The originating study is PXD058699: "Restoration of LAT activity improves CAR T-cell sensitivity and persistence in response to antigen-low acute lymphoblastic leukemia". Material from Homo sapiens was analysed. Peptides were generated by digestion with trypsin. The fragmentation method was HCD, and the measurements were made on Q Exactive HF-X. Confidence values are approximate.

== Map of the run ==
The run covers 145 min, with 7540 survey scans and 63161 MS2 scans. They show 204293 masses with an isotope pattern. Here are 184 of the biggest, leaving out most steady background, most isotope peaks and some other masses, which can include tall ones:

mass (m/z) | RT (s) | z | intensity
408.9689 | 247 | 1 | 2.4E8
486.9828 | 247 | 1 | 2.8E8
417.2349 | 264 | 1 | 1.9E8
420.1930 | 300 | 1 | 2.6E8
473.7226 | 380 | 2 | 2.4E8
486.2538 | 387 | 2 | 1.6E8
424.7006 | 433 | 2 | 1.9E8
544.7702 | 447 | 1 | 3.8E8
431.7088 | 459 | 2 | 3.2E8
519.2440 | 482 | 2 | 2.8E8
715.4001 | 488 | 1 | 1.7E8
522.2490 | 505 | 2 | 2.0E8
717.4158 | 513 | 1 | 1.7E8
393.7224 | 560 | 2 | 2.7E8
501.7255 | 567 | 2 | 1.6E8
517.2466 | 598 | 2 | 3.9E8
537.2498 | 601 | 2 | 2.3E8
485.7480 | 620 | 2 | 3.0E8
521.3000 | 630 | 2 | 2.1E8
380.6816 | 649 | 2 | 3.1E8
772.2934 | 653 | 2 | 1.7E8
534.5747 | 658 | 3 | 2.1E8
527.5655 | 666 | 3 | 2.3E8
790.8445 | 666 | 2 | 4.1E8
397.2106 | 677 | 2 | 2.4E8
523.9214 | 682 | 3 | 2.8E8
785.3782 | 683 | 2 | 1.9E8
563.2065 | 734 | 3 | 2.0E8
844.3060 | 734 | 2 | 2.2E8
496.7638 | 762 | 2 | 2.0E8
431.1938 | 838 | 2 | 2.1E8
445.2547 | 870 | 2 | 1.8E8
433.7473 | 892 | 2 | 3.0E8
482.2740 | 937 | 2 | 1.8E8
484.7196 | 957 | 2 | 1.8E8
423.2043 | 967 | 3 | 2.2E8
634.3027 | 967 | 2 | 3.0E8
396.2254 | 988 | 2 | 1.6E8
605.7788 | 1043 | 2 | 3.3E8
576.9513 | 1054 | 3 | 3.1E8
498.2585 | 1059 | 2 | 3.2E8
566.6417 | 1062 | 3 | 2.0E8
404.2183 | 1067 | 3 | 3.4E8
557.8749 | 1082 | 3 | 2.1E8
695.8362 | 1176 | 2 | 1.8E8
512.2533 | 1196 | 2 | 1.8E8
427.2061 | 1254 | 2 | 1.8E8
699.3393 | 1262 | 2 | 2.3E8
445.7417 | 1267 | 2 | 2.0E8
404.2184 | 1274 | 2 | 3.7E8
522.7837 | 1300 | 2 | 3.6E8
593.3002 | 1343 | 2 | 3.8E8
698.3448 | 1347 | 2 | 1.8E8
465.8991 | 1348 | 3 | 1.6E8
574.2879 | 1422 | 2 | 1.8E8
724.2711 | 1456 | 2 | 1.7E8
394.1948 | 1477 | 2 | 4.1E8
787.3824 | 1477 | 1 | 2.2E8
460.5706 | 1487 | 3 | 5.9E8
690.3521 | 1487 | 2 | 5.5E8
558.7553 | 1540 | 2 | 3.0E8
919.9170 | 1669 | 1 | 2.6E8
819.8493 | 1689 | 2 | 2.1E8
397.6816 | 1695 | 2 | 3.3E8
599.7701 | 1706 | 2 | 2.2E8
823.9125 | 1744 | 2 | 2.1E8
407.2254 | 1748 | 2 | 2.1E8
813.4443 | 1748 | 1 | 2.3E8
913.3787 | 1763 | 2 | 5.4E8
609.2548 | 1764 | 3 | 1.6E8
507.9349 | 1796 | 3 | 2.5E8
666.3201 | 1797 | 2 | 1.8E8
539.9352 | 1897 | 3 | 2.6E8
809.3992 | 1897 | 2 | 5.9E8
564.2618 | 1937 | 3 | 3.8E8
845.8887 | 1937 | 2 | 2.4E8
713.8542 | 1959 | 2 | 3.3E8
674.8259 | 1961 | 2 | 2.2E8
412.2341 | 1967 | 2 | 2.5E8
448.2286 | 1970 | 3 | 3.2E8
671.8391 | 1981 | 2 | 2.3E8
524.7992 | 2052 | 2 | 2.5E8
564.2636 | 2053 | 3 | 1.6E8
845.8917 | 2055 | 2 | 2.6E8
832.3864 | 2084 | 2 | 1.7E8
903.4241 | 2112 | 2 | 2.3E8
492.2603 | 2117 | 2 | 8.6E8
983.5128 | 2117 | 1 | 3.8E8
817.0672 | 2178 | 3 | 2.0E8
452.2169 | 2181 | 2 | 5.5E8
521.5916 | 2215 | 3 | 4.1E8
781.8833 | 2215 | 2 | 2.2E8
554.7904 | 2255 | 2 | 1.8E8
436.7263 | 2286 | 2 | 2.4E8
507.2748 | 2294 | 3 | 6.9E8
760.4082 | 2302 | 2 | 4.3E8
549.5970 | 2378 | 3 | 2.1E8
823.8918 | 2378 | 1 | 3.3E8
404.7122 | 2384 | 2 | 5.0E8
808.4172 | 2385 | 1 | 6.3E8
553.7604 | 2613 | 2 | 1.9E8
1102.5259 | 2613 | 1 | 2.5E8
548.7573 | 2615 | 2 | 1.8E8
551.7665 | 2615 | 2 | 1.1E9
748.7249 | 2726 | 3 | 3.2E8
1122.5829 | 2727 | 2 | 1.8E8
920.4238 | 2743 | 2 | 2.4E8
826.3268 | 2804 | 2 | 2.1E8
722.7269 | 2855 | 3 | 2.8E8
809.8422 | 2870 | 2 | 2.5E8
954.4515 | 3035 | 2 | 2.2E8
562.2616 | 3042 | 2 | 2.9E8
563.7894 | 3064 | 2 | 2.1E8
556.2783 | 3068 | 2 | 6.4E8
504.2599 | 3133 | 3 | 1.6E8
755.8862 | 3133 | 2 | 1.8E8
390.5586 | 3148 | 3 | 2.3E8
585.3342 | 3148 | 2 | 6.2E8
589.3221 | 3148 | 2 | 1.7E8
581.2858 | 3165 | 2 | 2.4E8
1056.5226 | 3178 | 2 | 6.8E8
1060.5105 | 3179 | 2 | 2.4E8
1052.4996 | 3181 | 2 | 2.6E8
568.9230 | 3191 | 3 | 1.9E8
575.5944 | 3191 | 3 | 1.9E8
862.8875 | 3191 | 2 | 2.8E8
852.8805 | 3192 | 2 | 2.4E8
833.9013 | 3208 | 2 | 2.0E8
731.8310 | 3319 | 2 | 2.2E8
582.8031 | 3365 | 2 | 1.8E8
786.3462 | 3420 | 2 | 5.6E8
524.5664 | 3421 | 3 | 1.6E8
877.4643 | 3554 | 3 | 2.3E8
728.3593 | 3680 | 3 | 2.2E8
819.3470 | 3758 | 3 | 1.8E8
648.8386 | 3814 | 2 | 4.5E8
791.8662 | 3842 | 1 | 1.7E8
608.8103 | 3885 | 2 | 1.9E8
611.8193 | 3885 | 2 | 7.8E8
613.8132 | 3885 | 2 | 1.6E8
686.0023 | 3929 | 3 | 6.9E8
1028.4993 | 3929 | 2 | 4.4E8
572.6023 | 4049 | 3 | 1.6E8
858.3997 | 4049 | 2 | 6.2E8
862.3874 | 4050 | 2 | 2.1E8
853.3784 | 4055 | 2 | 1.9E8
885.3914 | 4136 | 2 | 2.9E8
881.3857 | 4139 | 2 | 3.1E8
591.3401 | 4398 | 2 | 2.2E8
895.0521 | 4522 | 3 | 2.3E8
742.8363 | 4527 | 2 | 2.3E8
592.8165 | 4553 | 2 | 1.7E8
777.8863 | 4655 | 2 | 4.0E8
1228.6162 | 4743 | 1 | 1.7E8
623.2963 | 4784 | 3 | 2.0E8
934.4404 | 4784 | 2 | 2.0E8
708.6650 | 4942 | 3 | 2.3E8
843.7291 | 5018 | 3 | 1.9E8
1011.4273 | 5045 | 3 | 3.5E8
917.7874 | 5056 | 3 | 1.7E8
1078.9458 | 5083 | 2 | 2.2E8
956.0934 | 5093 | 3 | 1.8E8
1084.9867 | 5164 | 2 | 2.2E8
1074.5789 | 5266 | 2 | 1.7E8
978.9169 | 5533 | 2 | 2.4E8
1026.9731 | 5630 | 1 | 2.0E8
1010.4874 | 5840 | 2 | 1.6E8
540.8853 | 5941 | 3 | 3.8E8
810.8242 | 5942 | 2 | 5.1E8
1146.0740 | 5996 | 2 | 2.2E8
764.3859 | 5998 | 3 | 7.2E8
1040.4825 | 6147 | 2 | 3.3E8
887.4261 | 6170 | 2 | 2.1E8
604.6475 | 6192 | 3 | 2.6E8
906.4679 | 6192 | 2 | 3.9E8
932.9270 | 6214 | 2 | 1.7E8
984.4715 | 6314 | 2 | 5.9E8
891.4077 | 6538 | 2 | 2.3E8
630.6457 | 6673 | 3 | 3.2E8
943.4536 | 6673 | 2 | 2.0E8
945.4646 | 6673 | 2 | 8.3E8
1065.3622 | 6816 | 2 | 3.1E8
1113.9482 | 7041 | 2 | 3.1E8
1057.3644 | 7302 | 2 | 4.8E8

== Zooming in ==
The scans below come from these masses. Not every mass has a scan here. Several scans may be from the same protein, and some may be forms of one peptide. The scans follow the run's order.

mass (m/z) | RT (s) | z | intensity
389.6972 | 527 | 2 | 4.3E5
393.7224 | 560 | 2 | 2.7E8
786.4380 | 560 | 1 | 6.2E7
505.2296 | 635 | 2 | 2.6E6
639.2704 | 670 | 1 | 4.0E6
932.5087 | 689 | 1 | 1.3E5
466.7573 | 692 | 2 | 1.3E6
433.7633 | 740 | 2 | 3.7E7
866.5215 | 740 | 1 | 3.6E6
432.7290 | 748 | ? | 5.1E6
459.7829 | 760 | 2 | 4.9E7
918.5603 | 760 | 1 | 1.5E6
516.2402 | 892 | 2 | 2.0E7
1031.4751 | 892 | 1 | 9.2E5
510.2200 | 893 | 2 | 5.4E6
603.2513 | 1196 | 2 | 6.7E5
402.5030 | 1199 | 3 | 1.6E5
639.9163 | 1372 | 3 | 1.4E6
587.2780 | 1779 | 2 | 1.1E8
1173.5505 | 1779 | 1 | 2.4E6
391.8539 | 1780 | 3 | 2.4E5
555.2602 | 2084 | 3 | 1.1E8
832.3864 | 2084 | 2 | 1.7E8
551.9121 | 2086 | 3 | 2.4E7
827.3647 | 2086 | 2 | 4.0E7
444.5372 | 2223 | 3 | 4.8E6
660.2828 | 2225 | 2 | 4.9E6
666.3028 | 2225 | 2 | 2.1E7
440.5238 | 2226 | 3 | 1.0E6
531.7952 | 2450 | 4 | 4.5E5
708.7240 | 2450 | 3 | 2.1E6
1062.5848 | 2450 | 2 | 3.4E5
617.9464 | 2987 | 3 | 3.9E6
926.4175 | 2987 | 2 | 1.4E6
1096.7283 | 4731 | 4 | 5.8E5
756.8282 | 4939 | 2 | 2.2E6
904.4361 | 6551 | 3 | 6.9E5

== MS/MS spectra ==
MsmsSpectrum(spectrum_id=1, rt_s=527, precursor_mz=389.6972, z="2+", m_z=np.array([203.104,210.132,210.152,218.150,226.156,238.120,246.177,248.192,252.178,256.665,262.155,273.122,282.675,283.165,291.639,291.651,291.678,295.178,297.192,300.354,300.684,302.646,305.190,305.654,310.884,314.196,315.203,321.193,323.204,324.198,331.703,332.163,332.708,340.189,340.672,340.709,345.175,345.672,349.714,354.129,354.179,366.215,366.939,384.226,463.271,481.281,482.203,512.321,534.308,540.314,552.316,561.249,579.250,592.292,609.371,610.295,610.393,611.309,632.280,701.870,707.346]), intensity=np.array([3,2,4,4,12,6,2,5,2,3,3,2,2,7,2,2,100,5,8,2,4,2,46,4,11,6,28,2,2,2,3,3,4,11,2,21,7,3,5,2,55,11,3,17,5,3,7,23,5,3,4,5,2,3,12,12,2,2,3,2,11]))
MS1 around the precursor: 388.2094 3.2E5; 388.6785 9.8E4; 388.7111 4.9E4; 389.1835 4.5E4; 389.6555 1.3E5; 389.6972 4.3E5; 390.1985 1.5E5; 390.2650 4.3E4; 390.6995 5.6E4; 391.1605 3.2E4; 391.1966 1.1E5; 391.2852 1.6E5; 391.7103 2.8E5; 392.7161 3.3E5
Plausible peptides:
1) APKS(+79.97)PAK | almost certain, 99%
Marked peaks:
y2+ 218.15
int PK 226.16
y5-H3PO4++ 256.67
b3+ 297.19
y6-H3PO4++ 305.19
y5++ 305.65
y3+ 315.20
p-H3PO4++ 340.71
y6-H2O++ 345.18
y6++ 354.18
b4-H3PO4+ 366.22
y4-H3PO4+ 384.23
b5-H3PO4+ 463.27
y4+ 482.20
y5-H3PO4+ 512.32
b6-H3PO4+ 534.31
b5+ 561.25
y5-H2O+ 592.29
y6-H3PO4+ 609.37
y5+ 610.30
b6+ 632.28
y6+ 707.35

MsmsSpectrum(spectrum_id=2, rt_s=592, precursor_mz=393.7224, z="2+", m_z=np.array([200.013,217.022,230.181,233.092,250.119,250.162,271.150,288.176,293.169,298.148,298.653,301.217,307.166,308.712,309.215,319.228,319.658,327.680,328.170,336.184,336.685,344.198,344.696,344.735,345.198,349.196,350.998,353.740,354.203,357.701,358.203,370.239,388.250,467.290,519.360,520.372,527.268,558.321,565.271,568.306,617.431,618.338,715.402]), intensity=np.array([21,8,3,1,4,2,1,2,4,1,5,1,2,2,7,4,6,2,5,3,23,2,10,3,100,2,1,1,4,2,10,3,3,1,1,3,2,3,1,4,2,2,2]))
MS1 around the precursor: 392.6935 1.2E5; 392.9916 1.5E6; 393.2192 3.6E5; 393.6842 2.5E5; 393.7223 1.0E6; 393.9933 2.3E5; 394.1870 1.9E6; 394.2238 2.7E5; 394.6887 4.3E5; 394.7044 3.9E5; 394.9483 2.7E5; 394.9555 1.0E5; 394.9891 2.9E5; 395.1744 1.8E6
Against scan 1, this peptide measures about 8.05 Da heavier. Shifted by that mass, divided by the ion's charge: that scan's y5+ to 618.34, y6+ to 715.40, y6++ to 358.20.
Plausible peptides:
1) APK(+4.03)S(+79.97)PAK(+4.03) | almost certain, 99%
Marked peaks:
b3+ 301.22
y6-H3PO4++ 309.22
y3+ 319.23
p-H3PO4++ 344.74
y6-H2O++ 349.20
y6++ 358.20
b4-H3PO4+ 370.24
y4-H3PO4+ 388.25
b5-H3PO4+ 467.29
y5-H3PO4+ 520.37
b5+ 565.27
y6-H3PO4+ 617.43
y5+ 618.34
y6+ 715.40

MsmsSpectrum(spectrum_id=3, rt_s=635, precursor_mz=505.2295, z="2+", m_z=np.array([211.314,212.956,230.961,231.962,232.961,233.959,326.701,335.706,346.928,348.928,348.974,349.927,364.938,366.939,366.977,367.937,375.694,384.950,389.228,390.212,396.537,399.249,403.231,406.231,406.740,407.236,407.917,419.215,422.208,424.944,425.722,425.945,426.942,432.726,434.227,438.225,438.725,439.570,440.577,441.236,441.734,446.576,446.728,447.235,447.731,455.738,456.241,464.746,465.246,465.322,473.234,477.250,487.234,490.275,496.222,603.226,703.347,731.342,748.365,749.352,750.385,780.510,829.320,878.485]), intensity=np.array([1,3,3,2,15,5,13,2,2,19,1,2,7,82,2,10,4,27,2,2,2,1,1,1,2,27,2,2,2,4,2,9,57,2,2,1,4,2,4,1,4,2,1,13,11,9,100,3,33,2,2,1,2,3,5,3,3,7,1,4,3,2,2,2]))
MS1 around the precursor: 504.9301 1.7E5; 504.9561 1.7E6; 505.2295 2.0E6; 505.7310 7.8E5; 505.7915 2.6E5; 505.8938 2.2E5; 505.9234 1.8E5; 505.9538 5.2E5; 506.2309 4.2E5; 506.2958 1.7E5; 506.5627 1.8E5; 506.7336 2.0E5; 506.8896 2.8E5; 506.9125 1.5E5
Plausible peptides:
1) GSDR(+6.02)T(+79.97)PER(+6.02) | highly likely, 95%
Marked peaks:
y5-H3PO4++ 326.70
y5++ 375.69
y3-H2O+ 389.23
y3-NH3+ 390.21
y3+ 407.24
b4+ 422.21
p-H3PO4++ 456.24
y4-H3PO4+ 490.28
p-H2O++ 496.22
b5+ 603.23
b7-H3PO4+ 731.34
y5+ 750.39
b7+ 829.32

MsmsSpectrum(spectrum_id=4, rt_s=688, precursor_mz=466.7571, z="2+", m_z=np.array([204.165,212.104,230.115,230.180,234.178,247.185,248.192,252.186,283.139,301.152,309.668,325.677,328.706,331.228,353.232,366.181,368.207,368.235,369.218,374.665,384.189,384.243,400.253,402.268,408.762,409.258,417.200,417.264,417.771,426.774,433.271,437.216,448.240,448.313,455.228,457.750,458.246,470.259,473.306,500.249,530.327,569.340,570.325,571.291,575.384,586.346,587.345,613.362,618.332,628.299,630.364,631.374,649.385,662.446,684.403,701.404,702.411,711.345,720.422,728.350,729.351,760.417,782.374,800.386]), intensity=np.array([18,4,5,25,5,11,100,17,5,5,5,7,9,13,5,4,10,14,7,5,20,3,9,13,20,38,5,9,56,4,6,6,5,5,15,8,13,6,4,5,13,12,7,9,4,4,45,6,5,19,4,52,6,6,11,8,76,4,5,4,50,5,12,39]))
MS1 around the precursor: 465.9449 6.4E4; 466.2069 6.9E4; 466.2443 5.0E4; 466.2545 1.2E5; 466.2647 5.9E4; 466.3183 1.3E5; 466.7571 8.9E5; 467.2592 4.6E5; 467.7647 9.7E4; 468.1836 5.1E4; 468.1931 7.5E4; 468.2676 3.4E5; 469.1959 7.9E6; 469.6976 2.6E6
Plausible peptides:
1) K(+4.03)ATGAAT(+79.97)PK(+4.03) | almost certain, 99%
Marked peaks:
b2+ 204.17
int ATG-H2O 212.10
int ATG 230.12
y2-H2O+ 230.18
y2+ 248.19
int ATGA 301.15
y3-H3PO4+ 331.23
y4-H3PO4+ 402.27
p-H3PO4++ 417.77
b5+ 433.27
p-H2O++ 457.75
p-NH3++ 458.25
y5-H3PO4+ 473.31
y4+ 500.25
y6-H3PO4+ 530.33
b7-H3PO4+ 587.35
y6+ 628.30
y7-H3PO4+ 631.37
b8-H3PO4+ 684.40
y8-H3PO4+ 702.41
y7-H2O+ 711.35
y7+ 729.35
b8+ 782.37
y8+ 800.39

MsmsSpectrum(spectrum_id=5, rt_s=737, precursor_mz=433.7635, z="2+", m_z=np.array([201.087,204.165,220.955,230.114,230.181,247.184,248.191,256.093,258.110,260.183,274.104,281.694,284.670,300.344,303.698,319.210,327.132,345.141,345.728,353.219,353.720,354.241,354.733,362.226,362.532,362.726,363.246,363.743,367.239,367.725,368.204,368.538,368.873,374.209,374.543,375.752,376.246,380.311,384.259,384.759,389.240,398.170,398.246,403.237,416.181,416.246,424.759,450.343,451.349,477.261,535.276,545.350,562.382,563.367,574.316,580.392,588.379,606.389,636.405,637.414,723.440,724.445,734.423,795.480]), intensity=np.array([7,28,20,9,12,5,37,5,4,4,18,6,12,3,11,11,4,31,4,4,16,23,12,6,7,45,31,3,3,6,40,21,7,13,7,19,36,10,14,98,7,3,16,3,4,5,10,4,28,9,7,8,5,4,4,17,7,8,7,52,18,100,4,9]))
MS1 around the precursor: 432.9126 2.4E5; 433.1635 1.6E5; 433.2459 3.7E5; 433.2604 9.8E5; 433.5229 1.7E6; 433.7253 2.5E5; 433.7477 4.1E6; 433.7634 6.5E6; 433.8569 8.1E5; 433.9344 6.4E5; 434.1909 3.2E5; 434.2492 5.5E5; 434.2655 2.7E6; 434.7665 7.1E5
Plausible peptides:
1) AASGEAK(+4.03)PK(+4.03) | almost certain, 99%
Marked peaks:
b3+ 230.11
y2-H2O+ 230.18
y2+ 248.19
int SGE-H2O 256.09
int GEA 258.11
int SGE 274.10
y5-H2O++ 281.69
y6++ 319.21
int ASGE 345.14
y7-H2O++ 353.72
y7++ 362.73
y3+ 380.31
y8-H2O++ 389.24
b5-H2O+ 398.17
y8++ 398.25
b5+ 416.18
p-H2O++ 424.76
y4+ 451.35
y5-H2O+ 562.38
y5-NH3+ 563.37
y5+ 580.39
y6+ 637.41
y7+ 724.45
y8+ 795.48

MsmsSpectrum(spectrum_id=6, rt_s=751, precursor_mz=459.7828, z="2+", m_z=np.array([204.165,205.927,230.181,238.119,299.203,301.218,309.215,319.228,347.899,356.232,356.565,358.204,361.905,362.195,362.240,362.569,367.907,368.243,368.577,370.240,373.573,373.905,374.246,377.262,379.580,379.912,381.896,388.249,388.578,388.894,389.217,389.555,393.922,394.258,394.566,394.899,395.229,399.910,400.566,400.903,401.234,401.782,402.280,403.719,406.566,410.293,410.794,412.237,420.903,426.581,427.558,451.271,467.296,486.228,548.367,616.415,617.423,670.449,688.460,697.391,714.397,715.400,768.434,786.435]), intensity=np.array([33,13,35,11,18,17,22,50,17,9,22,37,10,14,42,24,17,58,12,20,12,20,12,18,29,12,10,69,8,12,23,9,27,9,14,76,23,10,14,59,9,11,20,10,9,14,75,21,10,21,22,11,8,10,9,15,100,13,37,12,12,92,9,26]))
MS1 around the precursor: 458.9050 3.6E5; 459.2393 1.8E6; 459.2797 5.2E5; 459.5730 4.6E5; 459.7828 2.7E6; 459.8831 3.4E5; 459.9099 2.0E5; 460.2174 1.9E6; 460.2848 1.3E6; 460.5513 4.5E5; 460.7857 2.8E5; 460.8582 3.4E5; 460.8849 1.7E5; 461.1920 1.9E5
Against scan 2, this peptide measures about 132.12 Da heavier. Shared peaks include scan 2's y3+, y6+ and y6++. Shifted by that mass: scan 2's b5+ to 697.39 (b6+ here).
Plausible peptides:
1) K(+4.03)APK(+4.03)S(+79.97)PAK(+4.03) | almost certain, 99%
Marked peaks:
b2+ 204.17
int PK(+4.03) 230.18
b3+ 301.22
y6-H3PO4++ 309.22
y3+ 319.23
y6++ 358.20
y4-H3PO4+ 388.25
p-H3PO4++ 410.79
p-NH3++ 451.27
y4+ 486.23
y6-H3PO4+ 617.42
b7-H3PO4+ 670.45
y7-H3PO4+ 688.46
b6+ 697.39
y6+ 715.40
b7+ 768.43
y7+ 786.44

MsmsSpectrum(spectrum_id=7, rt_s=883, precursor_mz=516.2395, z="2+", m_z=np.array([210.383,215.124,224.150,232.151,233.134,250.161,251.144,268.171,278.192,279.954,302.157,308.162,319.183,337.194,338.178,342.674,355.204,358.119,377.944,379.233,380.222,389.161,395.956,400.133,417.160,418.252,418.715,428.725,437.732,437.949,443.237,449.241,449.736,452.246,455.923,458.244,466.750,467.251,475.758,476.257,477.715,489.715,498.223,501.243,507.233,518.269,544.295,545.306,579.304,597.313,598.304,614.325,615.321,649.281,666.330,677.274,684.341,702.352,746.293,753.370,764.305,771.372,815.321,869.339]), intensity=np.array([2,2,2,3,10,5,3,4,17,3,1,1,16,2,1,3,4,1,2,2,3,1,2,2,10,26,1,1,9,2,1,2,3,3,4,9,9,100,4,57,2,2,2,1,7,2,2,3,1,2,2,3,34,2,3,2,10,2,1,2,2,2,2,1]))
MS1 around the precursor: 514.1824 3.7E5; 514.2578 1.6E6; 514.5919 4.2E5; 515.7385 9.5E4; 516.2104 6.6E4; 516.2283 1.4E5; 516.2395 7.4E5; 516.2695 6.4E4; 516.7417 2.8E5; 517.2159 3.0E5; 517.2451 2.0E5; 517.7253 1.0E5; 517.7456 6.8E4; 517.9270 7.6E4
Plausible peptides:
1) SR(+6.02)S(+79.97)PYSSR(+6.02) | almost certain, 99%
Marked peaks:
b2-H2O+ 232.15
b2-NH3+ 233.13
b2+ 250.16
y2-NH3+ 251.14
y2+ 268.17
y5++ 308.16
b3-H3PO4+ 319.18
y3-H2O+ 337.19
y3-NH3+ 338.18
y6-H3PO4++ 342.67
y3+ 355.20
a3+ 389.16
b3-NH3+ 400.13
b3+ 417.16
p-H3PO4++ 467.25
y4-NH3+ 501.24
p-H2O++ 507.23
y4+ 518.27
b5-H3PO4+ 579.30
y5-H2O+ 597.31
y5+ 615.32
a5+ 649.28
b6-H3PO4+ 666.33
b5+ 677.27
y6-H3PO4+ 684.34
b6-H2O+ 746.29
b7-H3PO4+ 753.37
b6+ 764.31

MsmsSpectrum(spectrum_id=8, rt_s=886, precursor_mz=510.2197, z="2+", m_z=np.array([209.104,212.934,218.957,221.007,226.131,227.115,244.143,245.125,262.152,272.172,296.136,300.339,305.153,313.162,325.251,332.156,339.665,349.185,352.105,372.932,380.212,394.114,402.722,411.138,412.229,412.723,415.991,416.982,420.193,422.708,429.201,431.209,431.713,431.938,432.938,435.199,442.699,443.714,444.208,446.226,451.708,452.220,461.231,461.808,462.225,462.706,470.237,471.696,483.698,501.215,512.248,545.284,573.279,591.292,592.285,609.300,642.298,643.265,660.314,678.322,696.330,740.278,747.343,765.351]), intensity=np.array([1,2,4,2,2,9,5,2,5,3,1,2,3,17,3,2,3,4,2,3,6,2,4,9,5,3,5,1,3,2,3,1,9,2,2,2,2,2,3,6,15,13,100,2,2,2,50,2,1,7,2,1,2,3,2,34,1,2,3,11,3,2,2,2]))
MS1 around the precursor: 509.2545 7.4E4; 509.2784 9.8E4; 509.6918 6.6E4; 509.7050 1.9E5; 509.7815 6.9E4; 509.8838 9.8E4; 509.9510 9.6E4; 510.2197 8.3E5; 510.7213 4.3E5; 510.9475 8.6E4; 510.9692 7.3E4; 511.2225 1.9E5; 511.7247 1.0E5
Plausible peptides:
1) SRS(+79.97)PYSSR | almost certain, 99%
Marked peaks:
b2-H2O+ 226.13
b2-NH3+ 227.12
b2+ 244.14
y2-NH3+ 245.13
y2+ 262.15
y5++ 305.15
b3-H3PO4+ 313.16
y3-NH3+ 332.16
y6-H3PO4++ 339.67
y3+ 349.19
b3-NH3+ 394.11
b3+ 411.14
p-H3PO4++ 461.23
p-H2O++ 501.22
y4+ 512.25
b5-H3PO4+ 573.28
y5-H2O+ 591.29
y5+ 609.30
b6-H3PO4+ 660.31
y6-H3PO4+ 678.32
b6-H2O+ 740.28
b7-H3PO4+ 747.34

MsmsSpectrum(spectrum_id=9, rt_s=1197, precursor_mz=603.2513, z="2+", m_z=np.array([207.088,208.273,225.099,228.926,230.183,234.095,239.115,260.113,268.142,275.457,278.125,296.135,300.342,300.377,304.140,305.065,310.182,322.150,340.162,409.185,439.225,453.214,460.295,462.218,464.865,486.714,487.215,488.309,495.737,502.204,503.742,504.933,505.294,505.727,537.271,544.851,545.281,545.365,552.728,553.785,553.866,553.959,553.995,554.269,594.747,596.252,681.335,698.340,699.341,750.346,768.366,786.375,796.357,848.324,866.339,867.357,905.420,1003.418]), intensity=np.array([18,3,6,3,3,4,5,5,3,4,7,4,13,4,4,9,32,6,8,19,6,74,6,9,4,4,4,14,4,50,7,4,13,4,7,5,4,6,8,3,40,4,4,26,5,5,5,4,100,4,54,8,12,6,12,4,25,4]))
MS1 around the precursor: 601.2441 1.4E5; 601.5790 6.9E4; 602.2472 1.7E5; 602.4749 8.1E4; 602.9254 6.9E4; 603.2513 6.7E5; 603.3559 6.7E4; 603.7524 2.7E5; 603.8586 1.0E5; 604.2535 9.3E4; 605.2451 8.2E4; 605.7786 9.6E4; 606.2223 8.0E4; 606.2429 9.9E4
Plausible peptides:
1) TTHS(+79.97)PYEER(+6.02) | almost certain, 99%
Marked peaks:
int TH 239.12
int HS(+79.97) 305.07
y2+ 310.18
b3-H2O+ 322.15
b3+ 340.16
b4-H3PO4+ 409.19
y3+ 439.23
y7-H3PO4++ 453.21
y7++ 502.20
y8-H3PO4++ 503.74
y8++ 552.73
p-H3PO4++ 554.27
y5-H2O+ 681.34
y5+ 699.34
y6-H3PO4+ 768.37
y6-H2O+ 848.32
y6+ 866.34
y7-H3PO4+ 905.42

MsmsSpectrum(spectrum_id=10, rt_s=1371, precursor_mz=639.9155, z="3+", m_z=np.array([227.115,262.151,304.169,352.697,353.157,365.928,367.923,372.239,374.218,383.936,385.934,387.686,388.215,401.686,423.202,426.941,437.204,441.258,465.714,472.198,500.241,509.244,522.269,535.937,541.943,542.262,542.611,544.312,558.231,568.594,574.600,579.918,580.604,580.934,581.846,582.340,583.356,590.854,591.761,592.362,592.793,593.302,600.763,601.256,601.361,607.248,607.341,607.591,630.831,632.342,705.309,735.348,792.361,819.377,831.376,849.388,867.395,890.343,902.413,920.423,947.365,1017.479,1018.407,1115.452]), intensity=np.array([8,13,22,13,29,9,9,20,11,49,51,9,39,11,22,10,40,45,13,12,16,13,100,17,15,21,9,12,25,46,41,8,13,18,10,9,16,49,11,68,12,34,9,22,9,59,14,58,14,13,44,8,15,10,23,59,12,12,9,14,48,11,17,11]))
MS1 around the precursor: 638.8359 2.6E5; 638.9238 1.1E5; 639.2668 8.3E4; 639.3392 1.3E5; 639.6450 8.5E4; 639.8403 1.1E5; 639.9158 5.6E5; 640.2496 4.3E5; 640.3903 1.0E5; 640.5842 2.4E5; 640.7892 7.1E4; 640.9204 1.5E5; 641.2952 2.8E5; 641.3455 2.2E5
Plausible peptides:
1) SRKS(+79.97)PS(+79.97)PAGGGSS(+79.97)PYSR | more likely than not, 80%
2) SRKS(+79.97)PS(+79.97)PAGGGS(+79.97)SPYSR | less likely, 10%
Marked peaks (best match):
b2-NH3+ 227.12
y2+ 262.15
b6-H3PO4++ 353.16
b3+ 372.24
b7-H3PO4++ 401.69
b8-H3PO4++ 437.20
b4-H3PO4+ 441.26
b9-H3PO4++ 465.71
y11-H3PO4++ 509.24
y4+ 522.27
y11++ 558.23
b6-H3PO4+ 705.31
y7-H3PO4+ 735.35
y8-H3PO4+ 792.36
y9-H3PO4+ 849.39
y8+ 890.34
y10-H3PO4+ 920.42
y9+ 947.37
y11-H3PO4+ 1017.48
y10+ 1018.41
y11+ 1115.45

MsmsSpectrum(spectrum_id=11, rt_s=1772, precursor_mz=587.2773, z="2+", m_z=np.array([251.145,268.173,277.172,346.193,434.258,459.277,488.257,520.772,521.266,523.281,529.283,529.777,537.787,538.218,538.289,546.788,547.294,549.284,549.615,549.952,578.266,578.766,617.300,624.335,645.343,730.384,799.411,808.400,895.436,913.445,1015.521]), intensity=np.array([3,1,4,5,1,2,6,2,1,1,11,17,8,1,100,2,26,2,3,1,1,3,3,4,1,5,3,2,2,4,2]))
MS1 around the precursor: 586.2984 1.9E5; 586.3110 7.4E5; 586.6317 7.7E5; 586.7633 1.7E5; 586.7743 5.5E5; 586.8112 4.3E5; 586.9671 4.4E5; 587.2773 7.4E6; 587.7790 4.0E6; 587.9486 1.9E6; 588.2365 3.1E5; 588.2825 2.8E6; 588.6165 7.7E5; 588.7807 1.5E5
Plausible peptides:
1) R(+6.02)NS(+79.97)LEGYSR(+6.02) | almost certain, 99%
Marked peaks:
y2-NH3+ 251.15
y2+ 268.17
b2+ 277.17
b3-H3PO4+ 346.19
b4-H3PO4+ 459.28
y4+ 488.26
p-H3PO4++ 538.29
p-H2O++ 578.27
p-NH3++ 578.77
y5+ 617.30
b6-H3PO4+ 645.34
y6+ 730.38
y7-H3PO4+ 799.41
b7-H3PO4+ 808.40
b8-H3PO4+ 895.44
y8-H3PO4+ 913.45

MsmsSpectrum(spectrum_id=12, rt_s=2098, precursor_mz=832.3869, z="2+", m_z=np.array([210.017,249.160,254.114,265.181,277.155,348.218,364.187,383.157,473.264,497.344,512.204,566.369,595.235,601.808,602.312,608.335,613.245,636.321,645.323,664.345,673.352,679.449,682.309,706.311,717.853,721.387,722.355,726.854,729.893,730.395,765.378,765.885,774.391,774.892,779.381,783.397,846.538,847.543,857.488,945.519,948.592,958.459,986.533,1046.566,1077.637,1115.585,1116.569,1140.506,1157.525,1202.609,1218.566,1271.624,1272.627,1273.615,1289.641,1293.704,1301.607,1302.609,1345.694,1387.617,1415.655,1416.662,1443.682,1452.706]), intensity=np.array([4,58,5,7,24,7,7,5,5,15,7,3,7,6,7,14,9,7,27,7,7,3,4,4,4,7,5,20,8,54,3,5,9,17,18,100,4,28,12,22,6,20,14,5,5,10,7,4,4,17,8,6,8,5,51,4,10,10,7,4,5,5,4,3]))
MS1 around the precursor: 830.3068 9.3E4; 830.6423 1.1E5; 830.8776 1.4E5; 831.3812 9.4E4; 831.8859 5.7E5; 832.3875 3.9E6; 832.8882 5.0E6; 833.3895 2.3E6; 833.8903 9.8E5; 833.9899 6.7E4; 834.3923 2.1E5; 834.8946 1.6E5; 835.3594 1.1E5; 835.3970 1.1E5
Plausible peptides:
1) LYSSEESR(+6.02)PYT(+79.97)NK(+4.03) | almost certain, 99%
Marked peaks:
a2+ 249.16
y2+ 265.18
b2+ 277.16
y3-H3PO4+ 348.22
b3+ 364.19
y10-H3PO4++ 601.81
y10-H3PO4++ 13C 602.31
y5-H3PO4+ 608.34
y11-H3PO4++ 645.32
y5+ 706.31
y12-H3PO4++ 726.85
p-H3PO4++ 783.40
y7-H3PO4+ 857.49
b8+ 958.46
y8-H3PO4+ 986.53
y10-H3PO4+ 1202.61
b10+ 1218.57
y11-H3PO4+ 1289.64
b11-H3PO4+ 1301.61
b11-H3PO4+ 13C 1302.61
y11+ 1387.62
b12-H3PO4+ 1415.66
b12-H3PO4+ 13C 1416.66
y12-H3PO4+ 1452.71

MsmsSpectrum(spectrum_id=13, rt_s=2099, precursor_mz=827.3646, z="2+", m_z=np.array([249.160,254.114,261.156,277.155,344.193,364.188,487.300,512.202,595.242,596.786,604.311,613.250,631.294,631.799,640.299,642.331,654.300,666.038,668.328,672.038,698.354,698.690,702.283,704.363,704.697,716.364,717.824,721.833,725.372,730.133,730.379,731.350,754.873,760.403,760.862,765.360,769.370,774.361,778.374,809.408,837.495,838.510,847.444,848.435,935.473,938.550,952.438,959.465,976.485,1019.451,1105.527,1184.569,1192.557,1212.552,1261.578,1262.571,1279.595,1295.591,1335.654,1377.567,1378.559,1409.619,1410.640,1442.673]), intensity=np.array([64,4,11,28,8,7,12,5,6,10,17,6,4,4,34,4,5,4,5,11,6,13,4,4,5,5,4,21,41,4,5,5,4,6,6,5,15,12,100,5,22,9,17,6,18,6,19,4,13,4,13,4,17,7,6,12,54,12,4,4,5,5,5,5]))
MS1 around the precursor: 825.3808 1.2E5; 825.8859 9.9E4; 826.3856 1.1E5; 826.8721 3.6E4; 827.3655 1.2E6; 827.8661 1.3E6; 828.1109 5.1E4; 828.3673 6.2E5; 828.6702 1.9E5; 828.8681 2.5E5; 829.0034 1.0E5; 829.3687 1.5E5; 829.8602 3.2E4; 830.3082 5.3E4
Relative to scan 12, this peptide measures about 10.04 Da lighter. The peaks in common include scan 12's b2+ and b3+. Moved by the same mass: that scan's y11+ to 1377.57.
Plausible peptides:
1) LYSSEESRPYT(+79.97)NK | almost certain, 99%
Marked peaks:
a2+ 249.16
y2+ 261.16
b2+ 277.16
y3-H3PO4+ 344.19
b3+ 364.19
y10-H3PO4++ 596.79
y5-H3PO4+ 604.31
y11-H3PO4++ 640.30
y5+ 702.28
y12-H3PO4++ 721.83
y6-H3PO4+ 760.40
p-H3PO4++ 778.37
y7-H3PO4+ 847.44
b8+ 952.44
y8-H3PO4+ 976.49
y9-H3PO4+ 1105.53
y10-H3PO4+ 1192.56
b10+ 1212.55
y11-H3PO4+ 1279.60
b11-H3PO4+ 1295.59
y11+ 1377.57
y11+ 13C 1378.56

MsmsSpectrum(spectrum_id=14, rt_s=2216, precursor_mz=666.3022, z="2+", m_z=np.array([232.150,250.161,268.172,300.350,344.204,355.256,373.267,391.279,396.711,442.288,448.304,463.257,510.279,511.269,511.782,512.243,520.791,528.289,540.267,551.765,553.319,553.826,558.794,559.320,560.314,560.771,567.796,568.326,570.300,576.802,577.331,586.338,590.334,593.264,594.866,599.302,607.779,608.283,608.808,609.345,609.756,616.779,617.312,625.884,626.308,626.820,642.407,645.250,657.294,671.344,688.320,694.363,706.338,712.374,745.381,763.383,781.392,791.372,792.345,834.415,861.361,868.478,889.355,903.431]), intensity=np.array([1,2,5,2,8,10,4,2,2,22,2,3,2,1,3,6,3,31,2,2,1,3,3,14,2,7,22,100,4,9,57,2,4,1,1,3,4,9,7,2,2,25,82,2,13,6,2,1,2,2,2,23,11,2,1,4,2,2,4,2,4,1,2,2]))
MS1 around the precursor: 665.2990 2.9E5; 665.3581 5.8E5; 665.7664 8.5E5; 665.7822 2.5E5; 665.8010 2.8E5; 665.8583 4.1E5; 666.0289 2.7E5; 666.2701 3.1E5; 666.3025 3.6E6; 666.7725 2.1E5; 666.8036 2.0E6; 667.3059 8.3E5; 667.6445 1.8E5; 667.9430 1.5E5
Plausible peptides:
1) LPR(+6.02)S(+79.97)PS(+79.97)PYSR(+6.02) | almost certain, 99%
Marked peaks:
y2-H2O+ 250.16
y2+ 268.17
b3-H2O+ 355.26
b3+ 373.27
b4-H3PO4+ 442.29
y4-H2O+ 510.28
y4-NH3+ 511.27
y8-H3PO4++ 512.24
y4+ 528.29
b4+ 540.27
y9-H3PO4++ 560.77
y9++ 609.76
p-H3PO4++ 617.31
p-H2O++ 657.29
y6-H3PO4+ 694.36
b6-H3PO4+ 706.34
y6+ 792.35
y7-H3PO4+ 861.36

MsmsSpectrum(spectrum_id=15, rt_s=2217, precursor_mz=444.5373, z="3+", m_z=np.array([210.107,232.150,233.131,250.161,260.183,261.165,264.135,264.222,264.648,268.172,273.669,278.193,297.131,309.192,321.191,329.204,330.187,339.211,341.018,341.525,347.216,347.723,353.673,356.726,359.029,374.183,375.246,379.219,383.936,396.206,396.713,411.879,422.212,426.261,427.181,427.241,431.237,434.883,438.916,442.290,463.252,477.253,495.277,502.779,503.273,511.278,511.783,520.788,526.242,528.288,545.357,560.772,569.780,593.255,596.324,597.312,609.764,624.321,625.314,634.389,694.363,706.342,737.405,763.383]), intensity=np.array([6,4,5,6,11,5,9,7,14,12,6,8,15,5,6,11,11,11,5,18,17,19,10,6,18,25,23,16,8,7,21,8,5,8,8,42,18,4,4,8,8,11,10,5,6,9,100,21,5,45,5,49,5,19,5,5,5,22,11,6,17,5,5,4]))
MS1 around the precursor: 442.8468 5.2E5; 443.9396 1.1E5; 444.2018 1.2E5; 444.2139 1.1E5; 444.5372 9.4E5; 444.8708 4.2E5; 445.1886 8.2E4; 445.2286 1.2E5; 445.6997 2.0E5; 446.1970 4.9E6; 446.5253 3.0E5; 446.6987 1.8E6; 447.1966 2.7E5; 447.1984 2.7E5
The same neutral mass as scan 14, at another charge and at about the same time. Shared peaks include scan 14's y2+, y4+ and y9++.
Plausible peptides:
1) LPR(+6.02)S(+79.97)PS(+79.97)PYSR(+6.02) | almost certain, 99%
Marked peaks:
y2-H2O+ 250.16
y4++ 264.65
y2+ 268.17
b6-H3PO4++ 353.67
p-H3PO4+++ 411.88
int PR(+6.02)S(+79.97) 427.18
y3+ 431.24
b4-H3PO4+ 442.29
y4+ 528.29
y9-H3PO4++ 560.77
y5-H3PO4+ 597.31
y9++ 609.76
y6-H3PO4+ 694.36
b6-H3PO4+ 706.34

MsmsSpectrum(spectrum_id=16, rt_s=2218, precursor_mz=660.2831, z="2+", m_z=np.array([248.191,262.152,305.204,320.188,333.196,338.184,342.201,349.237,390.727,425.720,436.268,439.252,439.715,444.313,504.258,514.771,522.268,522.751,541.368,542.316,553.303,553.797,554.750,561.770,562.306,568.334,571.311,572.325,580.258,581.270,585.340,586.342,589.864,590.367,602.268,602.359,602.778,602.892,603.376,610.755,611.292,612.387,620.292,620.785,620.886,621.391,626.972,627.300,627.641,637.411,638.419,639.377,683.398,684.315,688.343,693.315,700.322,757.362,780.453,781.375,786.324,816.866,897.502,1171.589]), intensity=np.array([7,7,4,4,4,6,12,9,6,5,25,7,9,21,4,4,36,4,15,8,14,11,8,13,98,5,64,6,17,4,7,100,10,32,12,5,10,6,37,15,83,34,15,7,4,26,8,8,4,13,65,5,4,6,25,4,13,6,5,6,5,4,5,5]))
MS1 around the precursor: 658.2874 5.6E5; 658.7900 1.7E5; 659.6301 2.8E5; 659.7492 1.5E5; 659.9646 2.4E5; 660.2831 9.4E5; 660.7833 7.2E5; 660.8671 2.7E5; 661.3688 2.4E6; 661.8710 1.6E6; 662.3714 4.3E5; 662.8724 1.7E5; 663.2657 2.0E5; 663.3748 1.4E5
Plausible peptides:
1) LPRS(+79.97)PS(+79.97)PYSR | highly likely, 85%
Marked peaks:
y2+ 262.15
b3-H2O+ 349.24
b4-H3PO4+ 436.27
y4-H2O+ 504.26
y4+ 522.27
y9-H3PO4++ 554.75
p-H3PO4++ 611.29
y6-H3PO4+ 688.34
b6-H3PO4+ 700.32
y6+ 786.32

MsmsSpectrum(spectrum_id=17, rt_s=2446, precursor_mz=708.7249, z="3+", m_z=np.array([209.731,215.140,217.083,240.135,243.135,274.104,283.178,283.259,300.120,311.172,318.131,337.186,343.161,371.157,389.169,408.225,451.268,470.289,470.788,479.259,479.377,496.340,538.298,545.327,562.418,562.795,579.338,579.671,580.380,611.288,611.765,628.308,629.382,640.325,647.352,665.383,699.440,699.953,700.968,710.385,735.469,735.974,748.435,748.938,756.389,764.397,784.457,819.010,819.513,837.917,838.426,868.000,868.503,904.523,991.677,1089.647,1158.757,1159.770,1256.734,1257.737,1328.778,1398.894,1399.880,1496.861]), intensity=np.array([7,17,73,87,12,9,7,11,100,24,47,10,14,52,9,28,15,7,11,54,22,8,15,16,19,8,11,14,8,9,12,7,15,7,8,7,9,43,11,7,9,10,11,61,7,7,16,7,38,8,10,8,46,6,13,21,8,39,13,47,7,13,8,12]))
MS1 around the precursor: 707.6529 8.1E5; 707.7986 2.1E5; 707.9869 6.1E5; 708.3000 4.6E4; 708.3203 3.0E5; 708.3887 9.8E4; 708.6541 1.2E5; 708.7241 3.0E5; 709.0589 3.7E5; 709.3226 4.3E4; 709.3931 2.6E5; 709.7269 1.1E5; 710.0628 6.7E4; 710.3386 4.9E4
Plausible peptides:
1) SETAPAAPAAPAPAEK(+4.03)T(+79.97)PVK(+4.03)K(+4.03) | almost certain, 99%
Marked peaks:
b2+ 217.08
int APA 240.14
y2+ 283.26
b3-H2O+ 300.12
int APAA 311.17
b3+ 318.13
int PAAP 337.19
b4-H2O+ 371.16
b4+ 389.17
int PAAPA 408.23
int PAAPAA 479.26
y4+ 479.38
y9-H3PO4++ 496.34
y9++ 545.33
y5-H3PO4+ 562.42
y11-H3PO4++ 580.38
y14-H3PO4++ 699.95
y15-H3PO4++ 735.47
y15-H3PO4++ 13C 735.97
y14++ 748.94
y15++ 784.46
y17-H3PO4++ 819.51
y17++ 868.50
y7-NH3+ 904.52
y9-H3PO4+ 991.68
y9+ 1089.65
y11-H3PO4+ 1159.77
y11+ 1257.74
y12+ 1328.78
y14-H3PO4+ 1398.89
y14+ 1496.86

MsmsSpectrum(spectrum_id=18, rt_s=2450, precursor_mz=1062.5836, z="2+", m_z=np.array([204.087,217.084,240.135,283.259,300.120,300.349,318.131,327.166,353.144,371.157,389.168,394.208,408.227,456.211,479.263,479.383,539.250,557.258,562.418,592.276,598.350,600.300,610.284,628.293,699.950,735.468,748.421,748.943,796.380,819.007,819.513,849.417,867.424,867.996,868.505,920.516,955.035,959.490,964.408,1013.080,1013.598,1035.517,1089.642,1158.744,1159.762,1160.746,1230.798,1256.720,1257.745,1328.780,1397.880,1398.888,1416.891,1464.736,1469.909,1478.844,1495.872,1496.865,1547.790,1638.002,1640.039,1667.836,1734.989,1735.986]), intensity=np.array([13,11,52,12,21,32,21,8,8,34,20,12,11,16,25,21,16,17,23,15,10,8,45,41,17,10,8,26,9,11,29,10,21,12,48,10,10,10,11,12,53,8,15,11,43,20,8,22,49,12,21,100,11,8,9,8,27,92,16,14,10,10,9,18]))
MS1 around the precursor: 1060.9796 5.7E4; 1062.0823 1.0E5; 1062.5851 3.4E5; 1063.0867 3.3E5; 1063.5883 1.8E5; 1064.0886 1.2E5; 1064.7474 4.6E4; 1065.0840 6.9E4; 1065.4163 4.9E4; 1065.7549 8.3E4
The same neutral mass as scan 17, at another charge and at about the same time. The peaks in common include scan 17's y2+, y4+, y9+, y11+, y12+, y14+, y14++ and y17++.
Plausible peptides:
1) SETAPAAPAAPAPAEK(+4.03)T(+79.97)PVK(+4.03)K(+4.03) | almost certain, 99%
Marked peaks:
b2+ 217.08
int APA 240.14
y2+ 283.26
b3-H2O+ 300.12
b3+ 318.13
b4-H2O+ 371.16
b4+ 389.17
int PAAPA 408.23
int PAAPAA 479.26
y4+ 479.38
b6-H2O+ 539.25
b6+ 557.26
y5-H3PO4+ 562.42
int PAPAEK(+4.03) 598.35
a7+ 600.30
b7-H2O+ 610.28
b7+ 628.29
y14-H3PO4++ 699.95
y15-H3PO4++ 735.47
y14++ 748.94
b9+ 796.38
y17-H3PO4++ 819.51
b10-H2O+ 849.42
b10+ 867.42
y17++ 868.51
p-H3PO4++ 1013.60
b12+ 1035.52
y9+ 1089.64
y11-H3PO4+ 1159.76
y12-H3PO4+ 1230.80
y11+ 1257.75
y12+ 1328.78
y14-H3PO4+ 1398.89
b16+ 1464.74
y15-H3PO4+ 1469.91
y14-H2O+ 1478.84
y14+ 1496.87
b17-H3PO4+ 1547.79
y17-H3PO4+ 1638.00
y17+ 1735.99

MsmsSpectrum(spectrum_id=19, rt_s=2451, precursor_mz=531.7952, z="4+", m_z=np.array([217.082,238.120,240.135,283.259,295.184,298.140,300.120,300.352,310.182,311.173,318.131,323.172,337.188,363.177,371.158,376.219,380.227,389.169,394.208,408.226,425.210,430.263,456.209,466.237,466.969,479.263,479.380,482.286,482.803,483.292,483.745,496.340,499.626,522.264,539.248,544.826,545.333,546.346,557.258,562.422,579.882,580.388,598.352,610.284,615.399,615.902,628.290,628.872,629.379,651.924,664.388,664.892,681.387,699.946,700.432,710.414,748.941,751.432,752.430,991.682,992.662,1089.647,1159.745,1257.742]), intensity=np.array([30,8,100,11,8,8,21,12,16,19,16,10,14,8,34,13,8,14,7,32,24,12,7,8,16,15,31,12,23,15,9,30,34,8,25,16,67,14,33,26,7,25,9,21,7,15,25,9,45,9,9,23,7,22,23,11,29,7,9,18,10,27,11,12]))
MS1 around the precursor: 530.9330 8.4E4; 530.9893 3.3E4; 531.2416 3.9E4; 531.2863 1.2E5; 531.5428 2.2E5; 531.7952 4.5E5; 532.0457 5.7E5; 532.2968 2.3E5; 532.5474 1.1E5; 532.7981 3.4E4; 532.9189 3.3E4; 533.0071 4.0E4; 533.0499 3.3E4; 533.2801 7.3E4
Same neutral mass as scan 18, in a different charge state and at about the same time. The peaks in common include scan 18's b4+, b6+, b7+, y2+, y4+, y9+, y11+ and y14++.
Plausible peptides:
1) SETAPAAPAAPAPAEK(+4.03)T(+79.97)PVK(+4.03)K(+4.03) | almost certain, 99%
Marked peaks:
b2+ 217.08
int APA 240.14
y2+ 283.26
int PAE 298.14
b3-H2O+ 300.12
int APAA 311.17
b3+ 318.13
int PAAP 337.19
b4-H2O+ 371.16
b4+ 389.17
int PAAPA 408.23
int PAEK(+4.03) 430.26
int PAAPAA 479.26
y4+ 479.38
y9-H3PO4++ 496.34
y14+++ 499.63
b6-H2O+ 539.25
y9++ 545.33
b6+ 557.26
y5-H3PO4+ 562.42
y11-H3PO4++ 580.39
int PAPAEK(+4.03) 598.35
b7-H2O+ 610.28
y12-H3PO4++ 615.90
b7+ 628.29
y11++ 629.38
y12++ 664.89
y14-H3PO4++ 699.95
y14++ 748.94
y9-H3PO4+ 991.68
y9+ 1089.65
y11+ 1257.74

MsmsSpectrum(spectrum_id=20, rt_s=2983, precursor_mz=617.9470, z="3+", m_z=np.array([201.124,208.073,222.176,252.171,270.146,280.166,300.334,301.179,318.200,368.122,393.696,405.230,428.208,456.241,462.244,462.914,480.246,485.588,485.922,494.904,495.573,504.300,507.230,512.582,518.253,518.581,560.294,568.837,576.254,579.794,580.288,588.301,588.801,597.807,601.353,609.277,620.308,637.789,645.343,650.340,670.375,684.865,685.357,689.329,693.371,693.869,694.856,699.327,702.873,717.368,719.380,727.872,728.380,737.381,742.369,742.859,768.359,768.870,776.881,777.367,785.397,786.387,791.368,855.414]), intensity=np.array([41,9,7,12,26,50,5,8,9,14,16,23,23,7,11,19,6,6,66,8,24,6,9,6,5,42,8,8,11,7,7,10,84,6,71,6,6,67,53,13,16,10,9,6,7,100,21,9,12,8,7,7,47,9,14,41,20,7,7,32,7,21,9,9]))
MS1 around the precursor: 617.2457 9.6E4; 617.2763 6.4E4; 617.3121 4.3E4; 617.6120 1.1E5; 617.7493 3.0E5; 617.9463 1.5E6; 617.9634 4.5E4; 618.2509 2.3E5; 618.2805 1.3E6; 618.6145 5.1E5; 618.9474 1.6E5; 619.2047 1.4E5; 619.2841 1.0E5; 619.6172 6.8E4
Plausible peptides:
1) SLS(+79.97)PLGGR(+6.02)DDS(+79.97)PVSHR(+6.02) | highly likely, 95%
Marked peaks:
b2+ 201.12
b3-H3PO4+ 270.15
y5++ 301.18
y2+ 318.20
b3+ 368.12
y3+ 405.23
y13+++ 495.57
y4+ 504.30
y10-H3PO4++ 560.29
y11-H3PO4++ 588.80
y5+ 601.35
y10++ 609.28
y11++ 637.79
y12-H3PO4++ 645.34
y6-H3PO4+ 670.38
y13-H3PO4++ 693.87
y13++ 742.86
y6+ 768.36
y14-H3PO4++ 777.37
y7-H3PO4+ 785.40

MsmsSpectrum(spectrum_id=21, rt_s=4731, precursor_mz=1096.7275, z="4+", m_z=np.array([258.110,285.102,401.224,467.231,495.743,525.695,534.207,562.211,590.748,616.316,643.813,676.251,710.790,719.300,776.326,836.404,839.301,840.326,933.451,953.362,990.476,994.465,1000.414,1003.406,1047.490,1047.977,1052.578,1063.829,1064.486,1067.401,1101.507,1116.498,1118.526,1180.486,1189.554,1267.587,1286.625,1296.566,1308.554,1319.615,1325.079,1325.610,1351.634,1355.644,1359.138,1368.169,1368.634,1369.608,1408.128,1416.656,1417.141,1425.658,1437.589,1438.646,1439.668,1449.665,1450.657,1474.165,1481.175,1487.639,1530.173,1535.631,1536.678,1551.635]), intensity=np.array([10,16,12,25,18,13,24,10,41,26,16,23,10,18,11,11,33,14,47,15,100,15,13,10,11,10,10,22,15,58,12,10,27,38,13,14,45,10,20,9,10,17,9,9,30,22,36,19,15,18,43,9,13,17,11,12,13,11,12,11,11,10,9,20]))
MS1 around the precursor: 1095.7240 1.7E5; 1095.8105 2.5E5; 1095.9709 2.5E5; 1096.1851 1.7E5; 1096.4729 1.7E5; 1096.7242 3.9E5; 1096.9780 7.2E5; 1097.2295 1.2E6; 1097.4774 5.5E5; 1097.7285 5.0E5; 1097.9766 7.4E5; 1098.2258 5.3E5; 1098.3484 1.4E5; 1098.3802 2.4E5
Plausible peptides:
1) M(+15.99)HNYNYGGNLQENPSGPSLMHGQTWTS(+79.97)PAQGPGYSQGYR(+6.02) | more likely than not, 75%
2) M(+15.99)HNYNYGGNLQENPSGPS(+79.97)LMHGQTWTSPAQGPGYSQGYR(+6.02) | less likely, 10%
3) M(+15.99)HNYNYGGNLQENPSGPSLMHGQT(+79.97)WTSPAQGPGYSQGYR(+6.02) | less likely, 5%
Marked peaks (best match):
int QE 258.11
b2+ 285.10
y3+ 401.22
y8++ 467.23
y9++ 495.74
b9-NH3++ 525.70
b9++ 534.21
b4+ 562.21
b10++ 590.75
y5+ 616.32
y12++ 643.81
b5+ 676.25
b12-NH3++ 710.79
b12++ 719.30
b13++ 776.33
y7+ 836.40
y8+ 933.45
b8+ 953.36
y9+ 990.48
b9-CH4SO+ 1003.41
b9+ 1067.40
y10-NH3+ 1101.51
y10+ 1118.53
b10+ 1180.49
y11+ 1189.55
y12+ 1286.63
y23++ 1296.57
b11+ 1308.55
y25-H3PO4++ 1319.62
y24++ 1325.08
y13-H3PO4+ 1355.64
y26-H2O++ 1408.13
y26++ 1417.14
b12+ 1437.59
y27++ 1474.17
b13-CH4SO+ 1487.64
y28-NH3++ 1530.17
y14-H2O+ 1536.68
b13+ 1551.64

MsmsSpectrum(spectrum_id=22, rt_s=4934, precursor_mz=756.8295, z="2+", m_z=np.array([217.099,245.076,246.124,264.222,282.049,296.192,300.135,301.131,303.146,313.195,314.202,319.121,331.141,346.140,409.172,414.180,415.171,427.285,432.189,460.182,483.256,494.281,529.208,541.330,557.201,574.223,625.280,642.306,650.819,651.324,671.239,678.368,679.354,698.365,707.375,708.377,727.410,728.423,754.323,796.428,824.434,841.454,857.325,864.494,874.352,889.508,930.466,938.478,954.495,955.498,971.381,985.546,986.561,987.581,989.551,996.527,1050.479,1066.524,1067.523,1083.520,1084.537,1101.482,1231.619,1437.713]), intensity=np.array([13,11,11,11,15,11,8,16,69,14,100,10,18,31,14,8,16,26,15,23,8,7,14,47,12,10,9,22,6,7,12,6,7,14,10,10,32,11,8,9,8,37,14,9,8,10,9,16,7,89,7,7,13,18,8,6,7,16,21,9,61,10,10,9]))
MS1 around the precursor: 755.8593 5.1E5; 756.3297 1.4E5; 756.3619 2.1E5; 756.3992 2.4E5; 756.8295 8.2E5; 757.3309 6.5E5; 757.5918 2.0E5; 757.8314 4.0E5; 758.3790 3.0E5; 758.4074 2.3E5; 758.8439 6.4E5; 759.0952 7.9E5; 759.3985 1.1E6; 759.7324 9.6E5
Plausible peptides:
1) GGS(+79.97)FENNWNIYK(+4.03) | almost certain, 99%
Marked peaks:
b3+ 282.05
y2-H2O+ 296.19
int NW 301.13
y2+ 314.20
b4-H3PO4+ 331.14
int NNW 415.17
y3+ 427.29
b5-H3PO4+ 460.18
y4+ 541.33
b6-H3PO4+ 574.22
y10-H3PO4++ 650.82
y10-H3PO4++ 13C 651.32
y5+ 727.41
y6-NH3+ 824.43
y6+ 841.45
b8-H3PO4+ 874.35
y7-NH3+ 938.48
y7+ 955.50
y8-H2O+ 1066.52
y8-NH3+ 1067.52
y8+ 1084.54
b10-H3PO4+ 1101.48
y9+ 1231.62

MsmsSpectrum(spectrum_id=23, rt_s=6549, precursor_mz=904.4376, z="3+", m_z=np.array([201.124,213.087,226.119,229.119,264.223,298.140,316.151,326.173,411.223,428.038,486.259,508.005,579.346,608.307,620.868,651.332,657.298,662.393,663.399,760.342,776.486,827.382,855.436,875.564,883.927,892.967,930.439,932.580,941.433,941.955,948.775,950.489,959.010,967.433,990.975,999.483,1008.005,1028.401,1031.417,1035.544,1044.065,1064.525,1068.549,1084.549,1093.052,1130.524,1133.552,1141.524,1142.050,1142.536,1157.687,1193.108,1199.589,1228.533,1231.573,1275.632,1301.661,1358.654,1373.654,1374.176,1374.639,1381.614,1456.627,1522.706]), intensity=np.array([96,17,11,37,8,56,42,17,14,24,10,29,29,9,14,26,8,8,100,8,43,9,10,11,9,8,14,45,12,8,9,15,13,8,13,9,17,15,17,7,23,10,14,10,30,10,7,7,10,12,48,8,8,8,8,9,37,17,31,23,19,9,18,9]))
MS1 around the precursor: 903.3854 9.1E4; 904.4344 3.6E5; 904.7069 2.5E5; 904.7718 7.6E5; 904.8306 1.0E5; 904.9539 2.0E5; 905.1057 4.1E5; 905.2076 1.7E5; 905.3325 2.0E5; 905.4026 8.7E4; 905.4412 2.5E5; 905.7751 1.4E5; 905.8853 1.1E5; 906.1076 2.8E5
Plausible peptides:
1) DLSLGLDDS(+79.97)R(+6.02)TNT(+79.97)PQGVLPSSQLK(+4.03) | more likely than not, 70%
2) DLSLGLDDSR(+6.02)T(+79.97)NT(+79.97)PQGVLPSSQLK(+4.03) | less likely, 25%
Marked peaks (best match):
a2+ 201.12
int PQ 226.12
b2+ 229.12
y2+ 264.22
b3-H2O+ 298.14
b3+ 316.15
b4-H2O+ 411.22
b5+ 486.26
y11++ 579.35
y12-H3PO4++ 620.87
y6+ 663.40
y7+ 776.49
y8+ 875.56
y16-H3PO4++ 892.97
y9+ 932.58
y16++ 941.96
y17-H3PO4++ 950.49
y17++ 999.48
y18-H3PO4++ 1008.01
y20-H3PO4++ 1093.05
y20++ 1142.05
y11+ 1157.69
y22-H3PO4++ 1193.11
b12-H3PO4+ 1275.63
b13-H3PO4+ 1456.63

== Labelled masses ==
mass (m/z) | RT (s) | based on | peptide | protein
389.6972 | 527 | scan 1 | APKS(+79.97)PAK | H1-4
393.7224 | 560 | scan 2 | APK(+4.03)S(+79.97)PAK(+4.03) | H1-4
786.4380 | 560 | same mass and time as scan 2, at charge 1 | APK(+4.03)S(+79.97)PAK(+4.03) | H1-4
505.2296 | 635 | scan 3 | GSDR(+6.02)T(+79.97)PER(+6.02) | RBM15B
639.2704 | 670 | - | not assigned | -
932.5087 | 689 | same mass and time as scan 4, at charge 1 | K(+4.03)ATGAAT(+79.97)PK(+4.03) | H1-4
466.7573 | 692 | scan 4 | K(+4.03)ATGAAT(+79.97)PK(+4.03) | H1-4
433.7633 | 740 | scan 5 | AASGEAK(+4.03)PK(+4.03) | H1-4 (or a close relative)
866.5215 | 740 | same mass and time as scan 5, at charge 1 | AASGEAK(+4.03)PK(+4.03) | H1-4 (or a close relative)
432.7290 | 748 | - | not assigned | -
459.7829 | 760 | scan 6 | K(+4.03)APK(+4.03)S(+79.97)PAK(+4.03) | H1-4
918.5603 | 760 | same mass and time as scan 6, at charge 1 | K(+4.03)APK(+4.03)S(+79.97)PAK(+4.03) | H1-4
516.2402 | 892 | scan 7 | SR(+6.02)S(+79.97)PYSSR(+6.02) | CDK13
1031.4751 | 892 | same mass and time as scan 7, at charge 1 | SR(+6.02)S(+79.97)PYSSR(+6.02) | CDK13
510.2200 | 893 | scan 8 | SRS(+79.97)PYSSR | CDK13
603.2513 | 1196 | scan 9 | TTHS(+79.97)PYEER(+6.02) | RBM15B
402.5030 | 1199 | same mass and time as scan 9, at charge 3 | TTHS(+79.97)PYEER(+6.02) | RBM15B
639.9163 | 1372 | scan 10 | SRKS(+79.97)PS(+79.97)PAGGGSS(+79.97)PYSR (site uncertain) | CDK13
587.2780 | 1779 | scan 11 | R(+6.02)NS(+79.97)LEGYSR(+6.02) | RBM15B
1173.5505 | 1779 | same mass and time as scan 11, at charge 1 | R(+6.02)NS(+79.97)LEGYSR(+6.02) | RBM15B
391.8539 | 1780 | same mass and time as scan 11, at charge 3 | R(+6.02)NS(+79.97)LEGYSR(+6.02) | RBM15B
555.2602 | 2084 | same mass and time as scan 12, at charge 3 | LYSSEESR(+6.02)PYT(+79.97)NK(+4.03) | CDK13
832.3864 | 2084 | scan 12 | LYSSEESR(+6.02)PYT(+79.97)NK(+4.03) | CDK13
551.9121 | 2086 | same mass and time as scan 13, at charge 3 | LYSSEESRPYT(+79.97)NK | CDK13
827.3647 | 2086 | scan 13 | LYSSEESRPYT(+79.97)NK | CDK13
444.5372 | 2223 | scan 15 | LPR(+6.02)S(+79.97)PS(+79.97)PYSR(+6.02) | CDK13
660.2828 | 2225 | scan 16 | LPRS(+79.97)PS(+79.97)PYSR | CDK13
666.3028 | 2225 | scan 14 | LPR(+6.02)S(+79.97)PS(+79.97)PYSR(+6.02) | CDK13
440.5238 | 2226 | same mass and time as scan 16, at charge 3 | LPRS(+79.97)PS(+79.97)PYSR | CDK13
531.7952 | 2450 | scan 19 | SETAPAAPAAPAPAEK(+4.03)T(+79.97)PVK(+4.03)K(+4.03) | H1-4
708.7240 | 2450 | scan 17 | SETAPAAPAAPAPAEK(+4.03)T(+79.97)PVK(+4.03)K(+4.03) | H1-4
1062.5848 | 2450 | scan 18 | SETAPAAPAAPAPAEK(+4.03)T(+79.97)PVK(+4.03)K(+4.03) | H1-4
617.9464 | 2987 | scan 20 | SLS(+79.97)PLGGR(+6.02)DDS(+79.97)PVSHR(+6.02) | CDK13
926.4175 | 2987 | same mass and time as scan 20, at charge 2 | SLS(+79.97)PLGGR(+6.02)DDS(+79.97)PVSHR(+6.02) | CDK13
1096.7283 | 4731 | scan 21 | M(+15.99)HNYNYGGNLQENPSGPSLMHGQTWTS(+79.97)PAQGPGYSQGYR(+6.02) (site uncertain) | CDK13
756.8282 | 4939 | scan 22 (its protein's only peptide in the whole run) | GGS(+79.97)FENNWNIYK(+4.03) | PFKL (rests on one peptide)
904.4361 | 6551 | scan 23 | DLSLGLDDS(+79.97)R(+6.02)TNT(+79.97)PQGVLPSSQLK(+4.03) (site uncertain) | CDK13

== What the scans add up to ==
- Scans 1, 2, 4, 5, 6, 17, 18 and 19: 5 peptides of Histone H1.4 (H1-4, P10412). These scans cover residues 2-22, 111-119, 140-148 and 183-190 of its 219 residues. 1 of the peptides could also come from a close relative.
- Scans 3, 9 and 11: 3 peptides of Putative RNA-binding protein 15B (RBM15B, Q8NDT2). These scans cover residues 560-568, 606-614 and 627-634 of its 890 residues.
- Scans 7, 8, 10, 12, 13, 14, 15, 16, 20, 21 and 23: 7 peptides of Cyclin-dependent kinase 13 (CDK13, Q14004). These scans cover residues 315-330, 337-353, 355-364, 411-418, 861-873, 1046-1069 and 1457-1495 of its 1512 residues.